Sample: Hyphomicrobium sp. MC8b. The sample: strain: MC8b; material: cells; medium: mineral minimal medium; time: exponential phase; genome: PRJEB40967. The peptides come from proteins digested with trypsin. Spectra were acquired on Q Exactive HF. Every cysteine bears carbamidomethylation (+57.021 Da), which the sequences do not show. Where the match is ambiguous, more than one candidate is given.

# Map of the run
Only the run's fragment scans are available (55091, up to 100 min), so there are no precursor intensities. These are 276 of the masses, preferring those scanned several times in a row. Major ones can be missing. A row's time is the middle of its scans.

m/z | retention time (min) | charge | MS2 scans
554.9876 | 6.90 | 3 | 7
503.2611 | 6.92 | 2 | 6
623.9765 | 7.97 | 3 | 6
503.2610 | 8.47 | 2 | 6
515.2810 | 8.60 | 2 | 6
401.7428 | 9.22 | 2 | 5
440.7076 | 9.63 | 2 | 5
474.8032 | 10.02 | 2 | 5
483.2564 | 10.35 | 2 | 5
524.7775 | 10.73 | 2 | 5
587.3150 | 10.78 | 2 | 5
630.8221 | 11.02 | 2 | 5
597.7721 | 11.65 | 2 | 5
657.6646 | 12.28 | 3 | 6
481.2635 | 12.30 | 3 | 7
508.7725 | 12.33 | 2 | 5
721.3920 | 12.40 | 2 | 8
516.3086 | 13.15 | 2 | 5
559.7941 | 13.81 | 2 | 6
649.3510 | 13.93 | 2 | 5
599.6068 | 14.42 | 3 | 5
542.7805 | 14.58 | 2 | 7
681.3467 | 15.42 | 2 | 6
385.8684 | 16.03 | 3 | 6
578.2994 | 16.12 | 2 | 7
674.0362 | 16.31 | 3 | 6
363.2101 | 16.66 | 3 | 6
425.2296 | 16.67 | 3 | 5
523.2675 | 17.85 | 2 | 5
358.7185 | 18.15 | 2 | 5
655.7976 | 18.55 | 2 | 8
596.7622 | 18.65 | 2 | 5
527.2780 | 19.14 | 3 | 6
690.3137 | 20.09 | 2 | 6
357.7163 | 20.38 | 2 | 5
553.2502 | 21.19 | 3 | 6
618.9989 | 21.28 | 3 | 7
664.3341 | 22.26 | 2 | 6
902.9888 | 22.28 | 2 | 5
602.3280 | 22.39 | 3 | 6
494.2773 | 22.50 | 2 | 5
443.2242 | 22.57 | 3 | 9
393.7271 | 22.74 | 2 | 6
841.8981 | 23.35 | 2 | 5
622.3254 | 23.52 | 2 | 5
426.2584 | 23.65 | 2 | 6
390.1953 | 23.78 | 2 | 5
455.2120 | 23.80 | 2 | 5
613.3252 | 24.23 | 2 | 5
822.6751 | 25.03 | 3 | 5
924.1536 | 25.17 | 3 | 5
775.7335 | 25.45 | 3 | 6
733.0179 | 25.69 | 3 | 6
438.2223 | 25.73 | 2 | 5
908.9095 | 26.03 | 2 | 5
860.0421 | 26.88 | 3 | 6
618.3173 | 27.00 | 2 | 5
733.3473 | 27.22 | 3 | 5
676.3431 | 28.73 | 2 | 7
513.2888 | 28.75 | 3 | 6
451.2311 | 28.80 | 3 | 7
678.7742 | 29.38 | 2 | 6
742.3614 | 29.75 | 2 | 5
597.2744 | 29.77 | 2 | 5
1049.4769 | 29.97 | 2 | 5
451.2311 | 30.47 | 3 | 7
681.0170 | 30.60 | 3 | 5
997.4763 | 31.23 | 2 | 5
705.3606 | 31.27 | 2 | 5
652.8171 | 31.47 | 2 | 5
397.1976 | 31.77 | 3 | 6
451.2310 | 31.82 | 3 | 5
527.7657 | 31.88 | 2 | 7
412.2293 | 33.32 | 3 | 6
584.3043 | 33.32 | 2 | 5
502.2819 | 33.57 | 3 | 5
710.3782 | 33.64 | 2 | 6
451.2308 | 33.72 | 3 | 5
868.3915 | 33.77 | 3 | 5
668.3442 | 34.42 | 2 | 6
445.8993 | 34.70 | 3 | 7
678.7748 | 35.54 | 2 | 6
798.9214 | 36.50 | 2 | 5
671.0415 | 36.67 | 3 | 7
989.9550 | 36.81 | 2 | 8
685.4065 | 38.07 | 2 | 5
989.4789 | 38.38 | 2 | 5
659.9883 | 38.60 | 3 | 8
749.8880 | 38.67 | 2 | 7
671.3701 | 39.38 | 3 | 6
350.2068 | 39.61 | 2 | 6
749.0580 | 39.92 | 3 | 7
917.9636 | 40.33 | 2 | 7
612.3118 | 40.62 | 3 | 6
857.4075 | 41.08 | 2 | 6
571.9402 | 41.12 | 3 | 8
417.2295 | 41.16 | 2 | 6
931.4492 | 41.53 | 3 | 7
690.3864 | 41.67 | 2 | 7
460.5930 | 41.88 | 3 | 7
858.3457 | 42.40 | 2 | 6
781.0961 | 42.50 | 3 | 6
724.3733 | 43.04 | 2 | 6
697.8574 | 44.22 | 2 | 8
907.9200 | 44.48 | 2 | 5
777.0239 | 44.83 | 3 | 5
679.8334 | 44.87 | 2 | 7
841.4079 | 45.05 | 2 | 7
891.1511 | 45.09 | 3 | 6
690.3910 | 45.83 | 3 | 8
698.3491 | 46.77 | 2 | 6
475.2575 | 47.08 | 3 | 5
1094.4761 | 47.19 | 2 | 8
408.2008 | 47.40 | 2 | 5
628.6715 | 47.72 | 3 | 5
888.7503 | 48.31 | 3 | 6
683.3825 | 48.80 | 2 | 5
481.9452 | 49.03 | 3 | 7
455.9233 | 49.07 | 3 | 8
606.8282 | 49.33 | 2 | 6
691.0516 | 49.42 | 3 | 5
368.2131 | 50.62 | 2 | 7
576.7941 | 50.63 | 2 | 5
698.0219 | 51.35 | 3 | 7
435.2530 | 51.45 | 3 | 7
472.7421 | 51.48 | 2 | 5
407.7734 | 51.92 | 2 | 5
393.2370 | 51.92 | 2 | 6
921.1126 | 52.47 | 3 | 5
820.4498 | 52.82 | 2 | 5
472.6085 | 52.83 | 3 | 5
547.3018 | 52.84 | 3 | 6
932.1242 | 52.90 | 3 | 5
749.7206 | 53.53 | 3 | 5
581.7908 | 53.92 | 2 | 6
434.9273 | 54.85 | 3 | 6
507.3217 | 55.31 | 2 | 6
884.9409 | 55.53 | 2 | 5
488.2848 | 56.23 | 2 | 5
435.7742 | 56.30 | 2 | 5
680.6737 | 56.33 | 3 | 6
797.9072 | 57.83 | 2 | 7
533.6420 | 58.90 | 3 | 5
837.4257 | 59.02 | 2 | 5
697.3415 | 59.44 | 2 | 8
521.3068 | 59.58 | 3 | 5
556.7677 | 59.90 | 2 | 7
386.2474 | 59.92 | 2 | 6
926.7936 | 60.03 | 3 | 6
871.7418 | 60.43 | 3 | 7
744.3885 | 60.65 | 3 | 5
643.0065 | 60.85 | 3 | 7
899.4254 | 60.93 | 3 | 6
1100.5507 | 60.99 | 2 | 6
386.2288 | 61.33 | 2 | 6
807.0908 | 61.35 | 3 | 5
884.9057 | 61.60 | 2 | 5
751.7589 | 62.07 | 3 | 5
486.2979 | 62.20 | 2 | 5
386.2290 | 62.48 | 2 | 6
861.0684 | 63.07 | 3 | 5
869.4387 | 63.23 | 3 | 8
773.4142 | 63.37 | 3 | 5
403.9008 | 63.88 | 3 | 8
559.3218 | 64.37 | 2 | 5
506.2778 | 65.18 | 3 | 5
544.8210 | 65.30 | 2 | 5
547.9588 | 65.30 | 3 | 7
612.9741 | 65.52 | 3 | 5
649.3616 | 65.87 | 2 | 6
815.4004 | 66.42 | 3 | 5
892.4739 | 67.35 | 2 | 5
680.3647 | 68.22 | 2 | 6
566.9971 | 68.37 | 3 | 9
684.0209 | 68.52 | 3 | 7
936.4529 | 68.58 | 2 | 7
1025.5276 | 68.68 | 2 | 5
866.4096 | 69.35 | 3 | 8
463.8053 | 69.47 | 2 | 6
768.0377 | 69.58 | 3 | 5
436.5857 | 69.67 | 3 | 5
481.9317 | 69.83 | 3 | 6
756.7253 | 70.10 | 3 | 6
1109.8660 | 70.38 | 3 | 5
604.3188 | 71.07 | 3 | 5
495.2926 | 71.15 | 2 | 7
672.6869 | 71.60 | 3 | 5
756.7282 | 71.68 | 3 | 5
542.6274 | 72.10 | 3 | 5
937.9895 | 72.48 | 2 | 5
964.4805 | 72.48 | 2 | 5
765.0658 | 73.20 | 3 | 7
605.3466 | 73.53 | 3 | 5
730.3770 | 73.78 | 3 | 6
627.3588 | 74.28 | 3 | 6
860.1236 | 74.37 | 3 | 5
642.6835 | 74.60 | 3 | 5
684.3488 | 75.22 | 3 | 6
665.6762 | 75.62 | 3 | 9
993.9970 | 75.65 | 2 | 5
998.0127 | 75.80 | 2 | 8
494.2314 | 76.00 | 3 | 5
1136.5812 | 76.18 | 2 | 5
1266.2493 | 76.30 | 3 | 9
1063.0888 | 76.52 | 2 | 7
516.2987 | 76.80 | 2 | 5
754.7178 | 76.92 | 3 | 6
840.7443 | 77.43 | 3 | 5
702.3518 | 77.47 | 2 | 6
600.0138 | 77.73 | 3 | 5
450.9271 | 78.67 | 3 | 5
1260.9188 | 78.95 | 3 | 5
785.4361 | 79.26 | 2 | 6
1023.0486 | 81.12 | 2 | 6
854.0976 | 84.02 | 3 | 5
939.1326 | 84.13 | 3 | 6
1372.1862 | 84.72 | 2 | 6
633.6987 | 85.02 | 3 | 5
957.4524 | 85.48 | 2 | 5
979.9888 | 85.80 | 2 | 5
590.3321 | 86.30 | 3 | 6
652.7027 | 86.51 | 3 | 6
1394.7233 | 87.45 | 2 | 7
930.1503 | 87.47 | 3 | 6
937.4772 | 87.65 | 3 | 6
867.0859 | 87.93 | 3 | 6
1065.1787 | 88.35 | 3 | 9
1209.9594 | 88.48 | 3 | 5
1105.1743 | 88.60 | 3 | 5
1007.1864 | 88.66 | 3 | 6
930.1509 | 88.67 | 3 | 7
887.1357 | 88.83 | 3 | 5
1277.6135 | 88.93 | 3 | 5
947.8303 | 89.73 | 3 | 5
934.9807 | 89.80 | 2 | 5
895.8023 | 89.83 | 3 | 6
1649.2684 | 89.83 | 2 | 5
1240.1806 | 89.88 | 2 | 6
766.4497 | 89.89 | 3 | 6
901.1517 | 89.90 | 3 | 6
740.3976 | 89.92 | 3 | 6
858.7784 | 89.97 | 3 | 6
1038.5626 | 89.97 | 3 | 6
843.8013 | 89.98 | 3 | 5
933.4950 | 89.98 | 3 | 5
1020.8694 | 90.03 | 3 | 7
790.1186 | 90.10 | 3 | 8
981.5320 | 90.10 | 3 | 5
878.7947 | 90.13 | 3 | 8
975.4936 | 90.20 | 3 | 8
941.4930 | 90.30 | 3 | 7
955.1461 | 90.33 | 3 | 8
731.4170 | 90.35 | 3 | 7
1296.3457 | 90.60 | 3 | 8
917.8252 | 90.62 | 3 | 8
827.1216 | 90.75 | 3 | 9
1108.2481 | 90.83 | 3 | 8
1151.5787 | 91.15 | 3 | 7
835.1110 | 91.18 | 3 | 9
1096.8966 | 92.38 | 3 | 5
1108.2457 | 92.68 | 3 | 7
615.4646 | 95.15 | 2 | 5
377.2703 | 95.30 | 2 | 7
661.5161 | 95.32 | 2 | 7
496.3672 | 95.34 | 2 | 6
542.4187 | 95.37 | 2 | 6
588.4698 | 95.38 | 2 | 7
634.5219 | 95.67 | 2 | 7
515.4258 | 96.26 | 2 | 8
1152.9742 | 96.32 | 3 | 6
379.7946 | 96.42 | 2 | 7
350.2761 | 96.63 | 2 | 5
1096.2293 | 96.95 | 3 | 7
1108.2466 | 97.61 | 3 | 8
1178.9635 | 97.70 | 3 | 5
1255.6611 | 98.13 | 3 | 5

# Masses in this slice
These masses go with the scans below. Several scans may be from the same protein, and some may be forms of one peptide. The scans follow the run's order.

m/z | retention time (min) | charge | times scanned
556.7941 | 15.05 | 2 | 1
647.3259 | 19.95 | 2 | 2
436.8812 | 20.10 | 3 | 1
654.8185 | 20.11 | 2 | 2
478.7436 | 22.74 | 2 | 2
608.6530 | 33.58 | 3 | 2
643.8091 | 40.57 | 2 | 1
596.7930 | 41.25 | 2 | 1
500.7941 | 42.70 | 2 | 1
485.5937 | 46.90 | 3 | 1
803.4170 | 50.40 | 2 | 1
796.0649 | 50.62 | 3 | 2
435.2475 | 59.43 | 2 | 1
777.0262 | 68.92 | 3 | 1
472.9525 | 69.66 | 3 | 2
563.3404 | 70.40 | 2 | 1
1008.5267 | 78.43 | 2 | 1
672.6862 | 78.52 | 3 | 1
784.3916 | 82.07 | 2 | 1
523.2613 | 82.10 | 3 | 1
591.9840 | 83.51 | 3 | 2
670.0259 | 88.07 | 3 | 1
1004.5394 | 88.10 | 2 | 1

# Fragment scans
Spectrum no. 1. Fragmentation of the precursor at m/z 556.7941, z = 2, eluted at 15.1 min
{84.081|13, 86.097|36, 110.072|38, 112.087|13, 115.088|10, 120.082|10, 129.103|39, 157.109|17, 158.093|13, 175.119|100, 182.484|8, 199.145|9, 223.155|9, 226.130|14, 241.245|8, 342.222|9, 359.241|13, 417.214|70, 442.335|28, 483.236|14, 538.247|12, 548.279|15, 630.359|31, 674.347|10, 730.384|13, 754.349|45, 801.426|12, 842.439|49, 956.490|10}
First choice: RNPDAAELAR
Reliability: 0.99
What each peak is:
86.10: imm. L/I
112.09: imm. R-17
157.11: y1-18
158.09: y1-17
175.12: y1
359.24: y3
483.24: b4
548.28: prec-17^2
630.36: y6
754.35: b7
842.44: y8
956.49: y9

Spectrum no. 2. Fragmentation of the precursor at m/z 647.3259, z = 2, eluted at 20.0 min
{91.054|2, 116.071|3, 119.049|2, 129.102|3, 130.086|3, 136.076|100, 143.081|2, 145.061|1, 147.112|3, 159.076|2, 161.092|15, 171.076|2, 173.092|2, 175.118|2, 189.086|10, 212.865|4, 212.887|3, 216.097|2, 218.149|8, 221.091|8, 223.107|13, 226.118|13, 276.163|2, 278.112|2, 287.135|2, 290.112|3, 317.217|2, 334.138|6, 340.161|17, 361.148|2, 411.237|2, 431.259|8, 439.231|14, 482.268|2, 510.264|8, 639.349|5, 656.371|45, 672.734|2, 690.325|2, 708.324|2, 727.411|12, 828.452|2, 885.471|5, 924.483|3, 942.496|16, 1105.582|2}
First choice: TSYGGTAPQNVAK
Reliability: 0.99
What each peak is:
129.10: y1-18
130.09: y1-17
136.08: imm. Y
147.11: y1
159.08: internal GT
161.09: a2
171.08: b2-18
173.09: internal TA
189.09: b2
216.10: internal GGT
218.15: y2
221.09: internal YG
226.12: internal PQ
278.11: internal YGG
287.14: internal GGTA
317.22: y3
334.14: b3-18
340.16: internal PQN
431.26: y4
439.23: internal PQNV
510.26: internal PQNVA
639.35: y6-17
656.37: y6
727.41: y7
828.45: y8
885.47: y9
924.48: y10-18
942.50: y10

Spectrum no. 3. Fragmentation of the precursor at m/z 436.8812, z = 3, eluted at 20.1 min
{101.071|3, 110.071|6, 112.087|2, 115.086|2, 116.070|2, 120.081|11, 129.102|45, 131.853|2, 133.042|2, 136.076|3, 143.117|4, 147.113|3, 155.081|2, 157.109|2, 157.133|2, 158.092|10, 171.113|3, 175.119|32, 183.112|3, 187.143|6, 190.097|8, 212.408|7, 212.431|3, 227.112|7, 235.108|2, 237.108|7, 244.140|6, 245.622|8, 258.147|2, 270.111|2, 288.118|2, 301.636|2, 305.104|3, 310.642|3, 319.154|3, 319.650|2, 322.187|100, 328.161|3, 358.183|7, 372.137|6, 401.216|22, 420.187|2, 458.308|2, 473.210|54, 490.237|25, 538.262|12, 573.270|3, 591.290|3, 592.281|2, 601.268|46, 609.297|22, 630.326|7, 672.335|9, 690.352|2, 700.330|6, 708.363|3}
First choice: SRNDQVATDFR
Reliability: 0.99
What each peak is:
101.07: imm. Q
112.09: imm. R-17
120.08: imm. F
143.12: internal VA-28
157.11: y1-18
158.09: y1-17
171.11: internal VA
175.12: y1
227.11: b2-17
237.11: b4^2
244.14: b2
288.12: internal ATD
322.19: y2
358.18: b3
420.19: y3-17
473.21: b4
538.26: y4
573.27: a5
591.29: y5-18
601.27: b5
609.30: y5
690.35: y6-18
700.33: b6
708.36: y6

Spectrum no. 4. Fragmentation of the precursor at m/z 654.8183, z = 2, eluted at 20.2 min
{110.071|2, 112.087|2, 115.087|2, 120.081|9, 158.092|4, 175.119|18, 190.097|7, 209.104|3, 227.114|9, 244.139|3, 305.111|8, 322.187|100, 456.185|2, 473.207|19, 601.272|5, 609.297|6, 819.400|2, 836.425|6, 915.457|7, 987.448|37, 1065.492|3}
The same neutral mass as scan 3, at another charge and at about the same time. The peaks in common include that scan's b2, b4, b5, y1, y2 and y5.
First choice: SRNDQVATDFR
Reliability: 0.99
What each peak is:
112.09: imm. R-17
120.08: imm. F
158.09: y1-17
175.12: y1
227.11: b2-17
244.14: b2
322.19: y2
456.19: b4-17
473.21: b4
601.27: b5
609.30: y5
819.40: y7-17
836.43: y7
987.45: b9
1065.49: y9

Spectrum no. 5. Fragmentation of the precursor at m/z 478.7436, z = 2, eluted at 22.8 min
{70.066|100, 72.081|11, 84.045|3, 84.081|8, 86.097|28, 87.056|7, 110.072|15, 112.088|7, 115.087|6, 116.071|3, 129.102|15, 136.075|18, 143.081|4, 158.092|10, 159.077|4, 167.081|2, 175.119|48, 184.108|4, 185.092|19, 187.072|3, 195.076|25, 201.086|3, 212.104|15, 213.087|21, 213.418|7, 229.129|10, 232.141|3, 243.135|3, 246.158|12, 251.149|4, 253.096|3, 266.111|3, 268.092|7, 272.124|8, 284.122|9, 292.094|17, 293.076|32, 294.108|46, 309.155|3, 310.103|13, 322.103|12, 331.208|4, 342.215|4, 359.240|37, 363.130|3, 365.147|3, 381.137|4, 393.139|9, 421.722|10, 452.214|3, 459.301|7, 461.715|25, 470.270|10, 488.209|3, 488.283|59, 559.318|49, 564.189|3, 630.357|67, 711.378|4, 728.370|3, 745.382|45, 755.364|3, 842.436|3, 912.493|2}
Against scan 1, the neutral mass is about 156.10 Da lighter. Shared peaks include that scan's y1, y3, y6 and y8.
First choice: NPDAAELAR
Reliability: 0.99
What each peak is:
70.07: imm. P
84.05: imm. E-18
86.10: imm. L/I
87.06: a1
112.09: imm. R-17
115.09: internal AA-28
143.08: internal AA
158.09: y1-17
159.08: internal DA-28
175.12: y1
184.11: a2
185.09: internal PD-28
187.07: internal DA
195.08: b2-17
201.09: internal AE
212.10: b2
213.09: internal PD
229.13: y2-17
243.14: internal EL
246.16: y2
272.12: internal AAE
284.12: internal PDA
310.10: b3-17
342.22: y3-17
359.24: y3
381.14: b4-17
421.72: y8^2
470.27: y4-18
488.28: y4
559.32: y5
630.36: y6
745.38: y7
842.44: y8

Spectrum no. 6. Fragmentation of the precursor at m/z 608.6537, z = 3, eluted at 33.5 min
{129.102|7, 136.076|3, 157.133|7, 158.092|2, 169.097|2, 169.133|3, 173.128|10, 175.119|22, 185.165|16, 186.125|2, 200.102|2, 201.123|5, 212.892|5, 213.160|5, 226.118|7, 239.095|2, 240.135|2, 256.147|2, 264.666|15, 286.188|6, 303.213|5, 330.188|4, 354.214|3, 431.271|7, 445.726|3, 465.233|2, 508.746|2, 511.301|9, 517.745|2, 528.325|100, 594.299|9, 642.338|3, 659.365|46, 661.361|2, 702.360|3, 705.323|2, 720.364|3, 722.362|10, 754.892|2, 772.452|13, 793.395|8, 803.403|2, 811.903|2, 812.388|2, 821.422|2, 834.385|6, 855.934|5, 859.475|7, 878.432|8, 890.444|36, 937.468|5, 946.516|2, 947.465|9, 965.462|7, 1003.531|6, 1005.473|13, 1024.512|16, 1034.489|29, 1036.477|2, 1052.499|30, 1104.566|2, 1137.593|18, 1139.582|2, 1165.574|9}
First choice: LSDRFTTGSSIMPQKR
Reliability: 0.99
What each peak is:
158.09: y1-17
173.13: a2
175.12: y1
201.12: b2
226.12: internal PQ
264.67: y4^2
286.19: y2-17
303.21: y2
330.19: y5^2
354.21: internal PQK
431.27: y3
511.30: y4-17
517.75: b10-18^2
528.33: y4
642.34: y5-17
659.37: y5
702.36: b6-18
720.36: b6
754.89: y13^2
772.45: y6
803.40: b7-18
821.42: b7
855.93: y15^2
859.48: y7
878.43: b8
937.47: a9
946.52: y8
947.47: b9-18
965.46: b9
1003.53: y9
1034.49: b10-18
1052.50: b10
1104.57: y10
1137.59: a11
1165.57: b11

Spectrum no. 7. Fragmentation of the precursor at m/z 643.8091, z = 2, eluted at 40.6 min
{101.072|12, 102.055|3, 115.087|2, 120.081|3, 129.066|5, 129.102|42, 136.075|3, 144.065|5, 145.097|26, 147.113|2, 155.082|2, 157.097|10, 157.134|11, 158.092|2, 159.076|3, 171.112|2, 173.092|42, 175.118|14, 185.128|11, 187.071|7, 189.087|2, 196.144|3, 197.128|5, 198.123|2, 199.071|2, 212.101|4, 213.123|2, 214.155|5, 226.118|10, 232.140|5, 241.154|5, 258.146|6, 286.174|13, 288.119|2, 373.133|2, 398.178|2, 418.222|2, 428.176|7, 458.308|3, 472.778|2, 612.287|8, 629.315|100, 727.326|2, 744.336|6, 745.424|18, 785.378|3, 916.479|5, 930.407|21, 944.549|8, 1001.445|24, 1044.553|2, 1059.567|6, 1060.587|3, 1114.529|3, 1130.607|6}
First choice: TAIAGEDPNWGR
Reliability: 0.99
What each peak is:
101.07: internal AG-28
102.06: imm. E
129.07: internal AG
145.10: a2
155.08: b2-18
157.13: internal AI-28
158.09: y1-17
159.08: internal GE-28
173.09: b2
175.12: y1
185.13: internal AI
187.07: internal GE
212.10: internal PN
232.14: y2
286.17: b3
373.13: internal AGED
418.22: y3
612.29: y5-17
629.32: y5
727.33: y6-17
744.34: y6
930.41: y8
1001.45: y9
1114.53: y10
Likely interfering peptide: GVTPQSDIADAKTGEVIAR/3 at m/z 643.34, with b2 157.10, b3 258.15, y4 458.31, y7 745.42, y9 944.55

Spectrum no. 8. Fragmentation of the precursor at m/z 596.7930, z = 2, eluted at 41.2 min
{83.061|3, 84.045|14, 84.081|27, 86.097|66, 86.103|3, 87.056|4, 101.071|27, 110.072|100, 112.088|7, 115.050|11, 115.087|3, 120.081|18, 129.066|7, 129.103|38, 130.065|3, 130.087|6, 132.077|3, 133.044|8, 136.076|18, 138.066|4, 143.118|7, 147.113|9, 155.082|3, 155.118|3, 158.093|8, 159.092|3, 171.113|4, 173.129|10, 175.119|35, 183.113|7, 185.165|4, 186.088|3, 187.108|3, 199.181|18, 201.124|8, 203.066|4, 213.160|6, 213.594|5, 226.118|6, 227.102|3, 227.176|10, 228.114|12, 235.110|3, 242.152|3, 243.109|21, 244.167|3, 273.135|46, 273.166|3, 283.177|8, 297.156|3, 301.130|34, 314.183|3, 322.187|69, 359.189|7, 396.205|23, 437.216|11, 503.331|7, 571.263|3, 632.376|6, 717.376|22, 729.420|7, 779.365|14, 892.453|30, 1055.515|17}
First choice: HYLGAVDDFR
Reliability: 0.98
What each peak is:
86.10: imm. L/I
101.07: internal GA-28
110.07: imm. H
112.09: imm. R-17
120.08: imm. F
129.07: internal GA
136.08: imm. Y
143.12: internal LG-28
158.09: y1-17
171.11: internal LG
175.12: y1
242.15: internal LGA
273.14: a2
301.13: b2
322.19: y2
396.21: b3-18
437.22: y3
779.37: y7
892.45: y8
1055.52: y9

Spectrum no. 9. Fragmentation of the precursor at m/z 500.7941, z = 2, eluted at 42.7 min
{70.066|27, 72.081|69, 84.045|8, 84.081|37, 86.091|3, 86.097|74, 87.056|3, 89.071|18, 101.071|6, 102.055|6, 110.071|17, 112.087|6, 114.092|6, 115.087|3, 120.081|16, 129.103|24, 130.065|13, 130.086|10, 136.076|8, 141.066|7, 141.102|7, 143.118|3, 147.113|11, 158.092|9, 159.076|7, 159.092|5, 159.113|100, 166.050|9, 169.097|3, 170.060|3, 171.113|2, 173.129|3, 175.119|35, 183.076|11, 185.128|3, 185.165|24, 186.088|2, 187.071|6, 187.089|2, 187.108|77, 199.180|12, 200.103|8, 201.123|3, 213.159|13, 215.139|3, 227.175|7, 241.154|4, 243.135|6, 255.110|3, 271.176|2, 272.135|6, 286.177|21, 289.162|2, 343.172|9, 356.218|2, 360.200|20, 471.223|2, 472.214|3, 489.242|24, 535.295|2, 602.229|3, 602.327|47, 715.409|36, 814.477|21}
First choice: SVVLLEANR
Reliability: 0.99
What each peak is:
72.08: imm. V
84.05: imm. E-18
86.10: imm. L/I
87.06: imm. N
102.06: imm. E
112.09: imm. R-17
158.09: y1-17
159.11: a2
169.10: b2-18
175.12: y1
185.17: internal VL-28
186.09: internal AN
187.11: b2
199.18: internal LL-28
213.16: internal VL
215.14: internal LE-28
227.18: internal LL
243.14: internal LE
272.14: y2-17
286.18: b3
289.16: y2
343.17: y3-17
356.22: internal LLE
360.20: y3
472.21: y4-17
489.24: y4
602.33: y5
715.41: y6
814.48: y7

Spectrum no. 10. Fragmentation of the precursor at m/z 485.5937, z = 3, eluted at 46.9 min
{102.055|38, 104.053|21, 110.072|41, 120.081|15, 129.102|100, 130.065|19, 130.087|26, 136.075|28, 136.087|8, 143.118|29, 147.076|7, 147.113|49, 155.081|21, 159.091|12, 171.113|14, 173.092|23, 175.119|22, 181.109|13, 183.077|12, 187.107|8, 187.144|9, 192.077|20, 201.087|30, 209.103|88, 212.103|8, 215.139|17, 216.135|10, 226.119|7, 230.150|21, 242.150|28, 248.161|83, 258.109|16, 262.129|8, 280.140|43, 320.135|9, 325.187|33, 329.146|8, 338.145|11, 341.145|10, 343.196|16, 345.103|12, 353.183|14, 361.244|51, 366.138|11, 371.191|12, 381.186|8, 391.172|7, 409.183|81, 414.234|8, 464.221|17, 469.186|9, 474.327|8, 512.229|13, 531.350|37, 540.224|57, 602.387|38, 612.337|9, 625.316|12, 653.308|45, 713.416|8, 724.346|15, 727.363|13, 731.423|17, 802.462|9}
First choice: AHAQ[Deamidated]MLAEAGILTK
Reliability: 0.50
Next best: AHAQ[Deamidated]MLAEAGIITK (prob. 0.50)
What each peak is (top candidate):
102.06: imm. E
104.05: imm. M
110.07: imm. H
129.10: y1-18
130.09: y1-17
143.12: internal GI-28
147.11: y1
171.11: internal GI
173.09: internal AQ[Deamidated]-28
181.11: a2
187.14: internal LT-28
201.09: internal AQ[Deamidated]
209.10: b2
215.14: internal LT
230.15: y2-18
242.15: internal AGI
248.16: y2
258.11: internal EAG
262.13: b3-18
280.14: b3
329.15: internal AEAG
338.15: internal HAQ[Deamidated]
361.24: y3
371.19: internal EAGI
381.19: a4
391.17: b4-18
409.18: b4
469.19: internal HAQ[Deamidated]M
474.33: y4
512.23: a5
531.35: y5
540.22: b5
602.39: y6
625.32: a6
653.31: b6
713.42: y7-18
724.35: b7
731.42: y7
802.46: y8

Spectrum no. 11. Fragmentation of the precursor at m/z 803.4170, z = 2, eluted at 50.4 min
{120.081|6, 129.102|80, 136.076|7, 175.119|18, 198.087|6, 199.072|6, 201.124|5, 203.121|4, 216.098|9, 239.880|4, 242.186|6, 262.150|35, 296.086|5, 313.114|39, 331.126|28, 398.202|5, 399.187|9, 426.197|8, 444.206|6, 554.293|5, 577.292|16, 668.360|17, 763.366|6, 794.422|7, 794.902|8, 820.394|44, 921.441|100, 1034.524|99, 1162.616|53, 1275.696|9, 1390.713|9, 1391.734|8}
First choice: no reliable match

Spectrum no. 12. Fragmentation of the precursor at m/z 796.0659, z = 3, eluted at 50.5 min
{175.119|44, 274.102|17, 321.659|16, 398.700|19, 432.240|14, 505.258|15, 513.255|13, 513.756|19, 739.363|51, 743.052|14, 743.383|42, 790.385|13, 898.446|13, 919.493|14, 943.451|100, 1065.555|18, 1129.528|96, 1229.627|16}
First choice: SGEAADRDRLAIWFGPHCVAR with an M+2 precursor
Reliability: 0.85
What each peak is:
175.12: y1
274.10: b3
321.66: y5^2
398.70: y7^2
505.26: y4
739.36: y6
943.45: y8
1129.53: y9

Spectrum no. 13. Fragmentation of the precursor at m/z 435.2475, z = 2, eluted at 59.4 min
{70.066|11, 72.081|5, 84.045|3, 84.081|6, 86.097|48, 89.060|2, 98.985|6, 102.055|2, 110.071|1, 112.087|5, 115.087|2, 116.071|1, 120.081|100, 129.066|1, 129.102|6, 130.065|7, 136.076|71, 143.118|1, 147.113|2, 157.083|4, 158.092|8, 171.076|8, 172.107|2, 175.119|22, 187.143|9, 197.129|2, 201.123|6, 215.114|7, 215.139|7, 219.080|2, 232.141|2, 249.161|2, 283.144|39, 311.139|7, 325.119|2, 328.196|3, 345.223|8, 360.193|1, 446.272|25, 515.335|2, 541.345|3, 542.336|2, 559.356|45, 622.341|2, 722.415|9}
First choice: FYLTIGR
Reliability: 0.99
What each peak is:
86.10: imm. L/I
112.09: imm. R-17
120.08: imm. F
136.08: imm. Y
158.09: y1-17
175.12: y1
187.14: internal LT-28
197.13: internal LT-18
215.11: y2-17
215.14: internal LT
232.14: y2
283.14: a2
311.14: b2
328.20: y3-17
345.22: y3
446.27: y4
541.35: y5-18
559.36: y5
722.42: y6

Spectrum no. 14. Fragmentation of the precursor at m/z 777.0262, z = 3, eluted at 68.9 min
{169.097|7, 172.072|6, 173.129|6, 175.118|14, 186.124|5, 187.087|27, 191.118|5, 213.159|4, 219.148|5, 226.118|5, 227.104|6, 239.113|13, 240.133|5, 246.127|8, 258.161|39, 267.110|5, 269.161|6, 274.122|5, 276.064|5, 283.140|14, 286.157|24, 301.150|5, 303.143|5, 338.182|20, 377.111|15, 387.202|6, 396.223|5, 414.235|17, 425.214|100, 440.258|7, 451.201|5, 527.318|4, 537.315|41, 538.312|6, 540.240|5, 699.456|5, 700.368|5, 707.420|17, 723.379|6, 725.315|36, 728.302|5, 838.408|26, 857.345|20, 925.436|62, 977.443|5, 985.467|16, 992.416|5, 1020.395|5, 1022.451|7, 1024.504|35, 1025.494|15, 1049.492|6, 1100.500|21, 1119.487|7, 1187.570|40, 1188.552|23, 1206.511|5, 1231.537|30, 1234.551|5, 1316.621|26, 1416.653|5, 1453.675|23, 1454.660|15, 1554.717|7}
First choice: VWTCDLTHEYVSINADYRS
Reliability: 0.99
What each peak is:
239.11: internal TH
258.16: a2
267.11: internal HE
276.06: internal CD
286.16: b2
377.11: internal TCD
387.20: b3
414.24: internal VSIN
425.21: y3
540.24: y4
725.32: y6
838.41: y7
925.44: y8
1022.45: y17^2
1024.50: y9
1187.57: y10
1316.62: y11
1453.68: y12
1554.72: y13

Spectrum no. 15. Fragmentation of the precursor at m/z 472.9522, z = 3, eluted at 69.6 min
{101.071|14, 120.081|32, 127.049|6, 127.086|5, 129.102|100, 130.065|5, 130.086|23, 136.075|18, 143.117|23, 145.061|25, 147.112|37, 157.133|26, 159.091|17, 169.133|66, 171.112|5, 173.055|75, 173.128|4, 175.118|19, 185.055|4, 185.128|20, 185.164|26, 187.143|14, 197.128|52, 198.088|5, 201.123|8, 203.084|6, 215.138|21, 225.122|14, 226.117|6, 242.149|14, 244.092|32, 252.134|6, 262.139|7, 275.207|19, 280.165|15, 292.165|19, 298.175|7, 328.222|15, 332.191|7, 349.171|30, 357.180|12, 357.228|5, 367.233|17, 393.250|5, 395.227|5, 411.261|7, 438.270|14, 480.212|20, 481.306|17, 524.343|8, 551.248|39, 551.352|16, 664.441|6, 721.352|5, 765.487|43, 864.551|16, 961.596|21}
First choice: DGALVPVTLLYKK
Reliability: 0.99
What each peak is:
129.10: y1-18
130.09: y1-17
136.08: imm. Y
145.06: a2
147.11: y1
173.06: b2
242.15: internal GAL
244.09: b3
275.21: y2
280.17: internal PVT-18
298.18: internal PVT
328.22: internal TLL
357.18: b4
411.26: internal PVTL
438.27: y3
481.31: y8^2
524.34: internal PVTLL
551.35: y4
664.44: y5
765.49: y6
864.55: y7
961.60: y8

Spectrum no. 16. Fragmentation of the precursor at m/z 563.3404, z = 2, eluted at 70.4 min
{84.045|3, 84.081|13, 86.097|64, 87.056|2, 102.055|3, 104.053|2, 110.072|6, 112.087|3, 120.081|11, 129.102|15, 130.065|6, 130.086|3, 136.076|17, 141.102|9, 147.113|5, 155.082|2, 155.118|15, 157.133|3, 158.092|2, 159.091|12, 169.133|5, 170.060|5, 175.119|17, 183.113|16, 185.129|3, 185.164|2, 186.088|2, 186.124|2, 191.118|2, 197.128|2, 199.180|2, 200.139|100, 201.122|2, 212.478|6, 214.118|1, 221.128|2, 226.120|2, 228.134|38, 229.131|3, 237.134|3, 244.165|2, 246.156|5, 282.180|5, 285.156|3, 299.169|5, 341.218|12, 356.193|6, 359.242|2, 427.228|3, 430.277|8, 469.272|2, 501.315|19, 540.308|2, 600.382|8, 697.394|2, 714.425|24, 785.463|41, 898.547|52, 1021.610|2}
First choice: NILANVAAIAR
Reliability: 0.99
What each peak is:
86.10: imm. L/I
87.06: a1
112.09: imm. R-17
157.13: internal LA-28
158.09: y1-17
175.12: y1
185.13: internal LA
186.09: internal AN
186.12: internal NV-28
200.14: a2
214.12: internal NV
228.13: b2
229.13: y2-17
246.16: y2
285.16: internal ANV
299.17: internal LAN
341.22: b3
356.19: internal ANVA
359.24: y3
430.28: y4
501.32: y5
600.38: y6
697.39: y7-17
714.43: y7
785.46: y8
898.55: y9

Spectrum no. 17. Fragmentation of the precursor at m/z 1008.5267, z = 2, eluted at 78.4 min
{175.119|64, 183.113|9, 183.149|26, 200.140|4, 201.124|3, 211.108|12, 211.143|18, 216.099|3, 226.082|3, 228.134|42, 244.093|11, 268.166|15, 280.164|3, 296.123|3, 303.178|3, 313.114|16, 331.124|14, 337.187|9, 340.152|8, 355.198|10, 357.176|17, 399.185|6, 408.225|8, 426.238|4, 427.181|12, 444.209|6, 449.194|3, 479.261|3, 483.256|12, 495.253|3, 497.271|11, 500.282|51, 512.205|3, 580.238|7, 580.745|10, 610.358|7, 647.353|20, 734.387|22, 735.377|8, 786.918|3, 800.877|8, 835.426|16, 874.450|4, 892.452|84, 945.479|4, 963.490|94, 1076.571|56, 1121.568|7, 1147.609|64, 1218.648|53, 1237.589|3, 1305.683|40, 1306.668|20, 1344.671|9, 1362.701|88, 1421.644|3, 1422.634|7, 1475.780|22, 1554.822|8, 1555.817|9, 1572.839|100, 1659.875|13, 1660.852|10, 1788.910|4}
First choice: LNESPLGSAALAGTSFPIDR
Reliability: 0.99
What each peak is:
175.12: y1
183.15: internal PL-28
200.14: a2
211.11: b2-17
211.14: internal PL
216.10: internal GSA
226.08: internal NE-18
228.13: b2
244.09: internal NE
268.17: internal PLG
313.11: internal NES-18
331.12: internal NES
340.15: b3-17
355.20: internal SPLG
357.18: b3
427.18: b4-17
444.21: b4
483.26: y4-17
497.27: internal PLGSAA
500.28: y4
647.35: y5
734.39: y6
786.92: y16^2
835.43: y7
892.45: y8
945.48: y9-18
963.49: y9
1076.57: y10
1147.61: y11
1218.65: y12
1305.68: y13
1362.70: y14
1475.78: y15
1554.82: y16-18
1555.82: y16-17
1572.84: y16
1659.88: y17
1788.91: y18

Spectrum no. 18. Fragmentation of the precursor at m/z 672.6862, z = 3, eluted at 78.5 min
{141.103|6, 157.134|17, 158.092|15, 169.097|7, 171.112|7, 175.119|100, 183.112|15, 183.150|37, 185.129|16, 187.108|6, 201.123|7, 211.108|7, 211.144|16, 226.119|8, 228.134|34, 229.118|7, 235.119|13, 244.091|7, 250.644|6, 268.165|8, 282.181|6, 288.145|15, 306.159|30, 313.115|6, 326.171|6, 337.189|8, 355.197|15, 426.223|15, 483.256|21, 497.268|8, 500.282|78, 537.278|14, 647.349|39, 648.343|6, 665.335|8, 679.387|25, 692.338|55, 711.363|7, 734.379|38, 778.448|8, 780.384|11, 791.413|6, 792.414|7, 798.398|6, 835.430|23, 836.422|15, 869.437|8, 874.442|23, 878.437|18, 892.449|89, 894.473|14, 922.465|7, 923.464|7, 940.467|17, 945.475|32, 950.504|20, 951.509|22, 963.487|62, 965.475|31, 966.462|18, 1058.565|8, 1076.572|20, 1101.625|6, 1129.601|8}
Same neutral mass as scan 17, in a different charge state and at about the same time. Recurring here: scan 17's y1, y4, y5, y6, y7, y8, y9 and y10.
First choice: LNESPLGSAALAGTSFPIDR
Reliability: 0.99
What each peak is:
157.13: internal AL-28
158.09: y1-17
171.11: internal LG
175.12: y1
183.15: internal PL-28
185.13: internal AL
201.12: internal ID-28
211.11: b2-17
211.14: internal PL
228.13: b2
229.12: internal ID
244.09: internal NE
250.64: y4^2
268.17: internal PLG
326.17: internal PID
355.20: internal SPLG
483.26: y4-17
497.27: internal PLGSAA
500.28: y4
647.35: y5
711.36: b7
734.38: y6
780.38: b8-18
798.40: b8
835.43: y7
869.44: b9
874.44: y8-18
892.45: y8
922.47: b10-18
923.46: b10-18 M+1
940.47: b10
945.48: y9-18
963.49: y9
1058.57: y10-18
1076.57: y10
1129.60: y11-18

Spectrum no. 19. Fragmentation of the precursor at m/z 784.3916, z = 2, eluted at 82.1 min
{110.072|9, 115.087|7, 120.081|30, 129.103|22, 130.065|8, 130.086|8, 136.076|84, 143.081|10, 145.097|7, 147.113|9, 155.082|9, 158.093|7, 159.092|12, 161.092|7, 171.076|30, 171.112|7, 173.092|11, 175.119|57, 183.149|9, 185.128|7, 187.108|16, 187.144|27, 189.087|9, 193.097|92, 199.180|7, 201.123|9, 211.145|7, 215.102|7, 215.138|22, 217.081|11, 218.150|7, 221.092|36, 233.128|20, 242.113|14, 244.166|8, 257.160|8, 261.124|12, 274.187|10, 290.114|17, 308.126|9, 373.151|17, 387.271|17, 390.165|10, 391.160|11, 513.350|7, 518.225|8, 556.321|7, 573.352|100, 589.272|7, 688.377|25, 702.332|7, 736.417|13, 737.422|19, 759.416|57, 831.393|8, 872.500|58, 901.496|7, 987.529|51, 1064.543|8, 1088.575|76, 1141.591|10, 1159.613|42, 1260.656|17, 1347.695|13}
First choice: GYSTATDLADWLVR
Reliability: 0.99
What each peak is:
136.08: imm. Y
145.10: internal TA-28
155.08: internal TA-18
158.09: y1-17
159.09: imm. W
161.09: internal ST-28
171.08: internal ST-18
173.09: internal TA
175.12: y1
185.13: internal LA
189.09: internal ST
193.10: a2
217.08: internal TD
221.09: b2
257.16: y2-17
274.19: y2
290.11: b3-18
308.13: b3
373.15: internal ADW
387.27: y3
391.16: b4-18
556.32: y4-17
573.35: y4
688.38: y5
759.42: y6
872.50: y7
987.53: y8
1088.58: y9
1141.59: y10-18
1159.61: y10
1260.66: y11
1347.70: y12

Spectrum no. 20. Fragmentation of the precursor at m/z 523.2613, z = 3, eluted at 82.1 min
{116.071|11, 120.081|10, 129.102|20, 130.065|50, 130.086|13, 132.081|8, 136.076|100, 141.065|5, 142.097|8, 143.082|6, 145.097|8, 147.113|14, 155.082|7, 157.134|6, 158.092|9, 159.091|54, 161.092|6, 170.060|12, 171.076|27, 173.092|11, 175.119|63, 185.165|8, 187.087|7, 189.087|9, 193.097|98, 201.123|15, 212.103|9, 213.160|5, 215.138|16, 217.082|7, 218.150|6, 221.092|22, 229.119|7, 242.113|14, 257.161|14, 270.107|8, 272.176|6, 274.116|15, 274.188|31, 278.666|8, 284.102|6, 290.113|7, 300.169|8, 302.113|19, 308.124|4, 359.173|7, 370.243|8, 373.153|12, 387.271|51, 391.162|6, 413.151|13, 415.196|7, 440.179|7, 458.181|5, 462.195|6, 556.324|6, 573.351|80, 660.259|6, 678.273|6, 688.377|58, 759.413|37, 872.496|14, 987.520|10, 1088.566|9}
The same neutral mass as scan 19, at another charge and at about the same time. The peaks in common include scan 19's y2, y3, y4, y5, y6, y7, y8 and y9.
First choice: GYSTATDLADWLVR
Reliability: 0.99
What each peak is:
136.08: imm. Y
145.10: internal TA-28
155.08: internal TA-18
158.09: y1-17
159.09: imm. W
161.09: internal ST-28
171.08: internal ST-18
173.09: internal TA
175.12: y1
185.17: internal LV-28
189.09: internal ST
193.10: a2
201.12: internal DL-28
213.16: internal LV
217.08: internal TD
221.09: b2
229.12: internal DL
257.16: y2-17
272.18: internal WL-28
274.12: internal DW-28
274.19: y2
278.67: y4-17^2
290.11: b3-18
300.17: internal WL
302.11: internal DW
308.12: b3
370.24: y3-17
373.15: internal ADW
387.27: y3
391.16: b4-18
415.20: internal DWL
462.20: b5-18
556.32: y4-17
573.35: y4
678.27: b7-18
688.38: y5
759.41: y6
872.50: y7
987.52: y8
1088.57: y9

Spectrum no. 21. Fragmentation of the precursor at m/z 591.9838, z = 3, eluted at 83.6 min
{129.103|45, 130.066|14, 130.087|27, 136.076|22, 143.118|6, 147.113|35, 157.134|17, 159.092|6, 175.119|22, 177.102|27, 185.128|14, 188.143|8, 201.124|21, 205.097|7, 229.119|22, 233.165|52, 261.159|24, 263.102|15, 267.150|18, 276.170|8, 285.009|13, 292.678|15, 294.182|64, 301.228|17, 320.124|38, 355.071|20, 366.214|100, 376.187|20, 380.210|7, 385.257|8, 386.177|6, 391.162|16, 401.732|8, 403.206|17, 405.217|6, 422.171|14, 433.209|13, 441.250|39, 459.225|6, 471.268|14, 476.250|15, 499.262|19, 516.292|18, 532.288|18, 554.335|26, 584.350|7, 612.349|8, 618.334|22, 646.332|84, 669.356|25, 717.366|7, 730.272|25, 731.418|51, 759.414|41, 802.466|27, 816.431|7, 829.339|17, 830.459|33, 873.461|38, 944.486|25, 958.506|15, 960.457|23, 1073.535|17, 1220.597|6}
First choice: no reliable match

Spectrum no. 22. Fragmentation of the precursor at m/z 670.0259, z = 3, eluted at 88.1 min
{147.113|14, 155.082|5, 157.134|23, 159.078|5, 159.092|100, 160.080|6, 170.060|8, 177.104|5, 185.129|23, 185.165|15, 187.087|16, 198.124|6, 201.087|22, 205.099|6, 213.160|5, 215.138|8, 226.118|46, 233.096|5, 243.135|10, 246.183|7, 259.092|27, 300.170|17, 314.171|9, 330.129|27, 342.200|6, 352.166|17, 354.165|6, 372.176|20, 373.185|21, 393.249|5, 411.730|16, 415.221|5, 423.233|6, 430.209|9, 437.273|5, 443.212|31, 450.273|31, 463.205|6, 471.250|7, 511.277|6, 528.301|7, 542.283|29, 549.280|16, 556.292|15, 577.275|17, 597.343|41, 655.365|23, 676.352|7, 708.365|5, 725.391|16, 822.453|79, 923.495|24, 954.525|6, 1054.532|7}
First choice: LAEEIVIWMTPQFGFVK
Reliability: 0.99
What each peak is:
147.11: y1
157.13: a2
159.09: imm. W
177.10: internal FG-28
185.13: b2
185.17: internal IV-28
198.12: internal PQ-28
201.09: internal AE
205.10: internal FG
213.16: internal IV
215.14: internal EI-28
226.12: internal PQ
233.10: internal MT
243.14: internal EI
246.18: y2
259.09: internal EE
300.17: internal IW
314.17: b3
330.13: internal AEE
342.20: internal EIV
352.17: internal FGF
354.17: internal EEI-18
372.18: internal EEI
373.19: internal PQF
393.25: y3
411.73: y7^2
415.22: a4
430.21: internal PQFG
443.21: b4
450.27: y4
528.30: a5
556.29: b5
577.28: internal PQFGF
597.34: y5
655.37: b6
708.37: y6-17
725.39: y6
822.45: y7
923.50: y8
954.53: b8
1054.53: y9

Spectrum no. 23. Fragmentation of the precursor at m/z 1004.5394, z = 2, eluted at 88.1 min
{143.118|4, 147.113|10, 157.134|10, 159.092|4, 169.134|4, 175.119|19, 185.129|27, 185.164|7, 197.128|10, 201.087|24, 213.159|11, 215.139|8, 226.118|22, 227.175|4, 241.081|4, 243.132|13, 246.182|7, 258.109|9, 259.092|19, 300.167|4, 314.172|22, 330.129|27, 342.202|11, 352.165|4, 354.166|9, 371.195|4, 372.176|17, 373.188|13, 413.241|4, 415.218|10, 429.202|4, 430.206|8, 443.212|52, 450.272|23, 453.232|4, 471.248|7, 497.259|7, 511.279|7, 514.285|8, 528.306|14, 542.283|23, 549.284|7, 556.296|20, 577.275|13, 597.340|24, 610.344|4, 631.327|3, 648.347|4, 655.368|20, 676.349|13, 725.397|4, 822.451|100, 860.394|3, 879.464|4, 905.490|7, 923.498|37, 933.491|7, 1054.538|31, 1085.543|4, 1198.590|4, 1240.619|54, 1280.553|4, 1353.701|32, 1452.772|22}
Same neutral mass as scan 22, at another charge and at about the same time. Shared peaks include scan 22's y1, y2, y4, y5, y6, y7, y8 and y9.
First choice: LAEEIVIWMTPQFGFVK
Reliability: 0.99
What each peak is:
147.11: y1
157.13: a2
159.09: imm. W
185.13: b2
185.16: internal IV-28
201.09: internal AE
213.16: internal IV
215.14: internal EI-28
226.12: internal PQ
241.08: internal EE-18
243.13: internal EI
246.18: y2
259.09: internal EE
314.17: b3
330.13: internal AEE
342.20: internal EIV
352.17: internal FGF
354.17: internal EEI-18
372.18: internal EEI
373.19: internal PQF
415.22: a4
430.21: internal PQFG
443.21: b4
450.27: y4
471.25: internal EEIV
528.31: a5
556.30: b5
577.28: internal PQFGF
597.34: y5
655.37: b6
676.35: internal PQFGFV
725.40: y6
822.45: y7
905.49: y8-18
923.50: y8
1054.54: y9
1240.62: y10
1353.70: y11
1452.77: y12

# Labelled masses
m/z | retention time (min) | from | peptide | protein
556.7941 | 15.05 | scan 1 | RNPDAAELAR | argH
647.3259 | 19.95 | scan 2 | TSYGGTAPQNVAK | argH
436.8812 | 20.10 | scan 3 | SRNDQVATDFR | argH
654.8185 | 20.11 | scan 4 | SRNDQVATDFR | argH
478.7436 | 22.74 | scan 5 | NPDAAELAR | argH
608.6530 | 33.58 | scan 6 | LSDRFTTGSSIMPQKR | argH
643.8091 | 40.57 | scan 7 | TAIAGEDPNWGR | argJ
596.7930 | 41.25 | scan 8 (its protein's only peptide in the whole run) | HYLGAVDDFR | AhpC/TSA family protein (A0A1I7MV62) (rests on one peptide)
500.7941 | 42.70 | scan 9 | SVVLLEANR | -
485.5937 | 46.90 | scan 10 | AHAQ[Deamidated]MLAEAGILTK (I or L uncertain) | a variant or close relative of argH
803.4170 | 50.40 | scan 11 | unlabelled | -
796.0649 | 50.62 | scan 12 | SGEAADRDRLAIWFGPHCVAR with an M+2 precursor | argJ
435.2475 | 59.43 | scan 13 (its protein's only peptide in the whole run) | FYLTIGR | ADP/GDP-polyphosphate phosphotransferase (N0AYJ2) (rests on one peptide)
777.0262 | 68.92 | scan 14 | VWTCDLTHEYVSINADYRS | argJ
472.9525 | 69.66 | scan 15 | DGALVPVTLLYKK | -
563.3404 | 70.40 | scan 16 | NILANVAAIAR | Blue-light-activated histidine kinase (A0A1I7NDD8)
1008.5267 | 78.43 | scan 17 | LNESPLGSAALAGTSFPIDR | argH
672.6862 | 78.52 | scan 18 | LNESPLGSAALAGTSFPIDR | argH
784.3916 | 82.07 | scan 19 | GYSTATDLADWLVR | argH
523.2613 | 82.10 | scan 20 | GYSTATDLADWLVR | argH
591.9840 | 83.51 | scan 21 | unlabelled | -
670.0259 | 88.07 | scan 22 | LAEEIVIWMTPQFGFVK | argH
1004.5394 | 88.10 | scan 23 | LAEEIVIWMTPQFGFVK | argH

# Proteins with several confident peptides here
- Scans 1, 2, 3, 4, 5, 6, 10, 17, 18, 19, 20, 22 and 23: 9 peptides of Argininosuccinate lyase (argH, A0A1I7MTI2, Hyphomicrobium facile) or of its close relatives.
- Scans 7, 12 and 14: 3 peptides of Arginine biosynthesis bifunctional protein ArgJ (argJ, A0A1I7NS12, Hyphomicrobium facile). These scans cover residues 321-332, 340-360 and 397-415 of its 415 residues.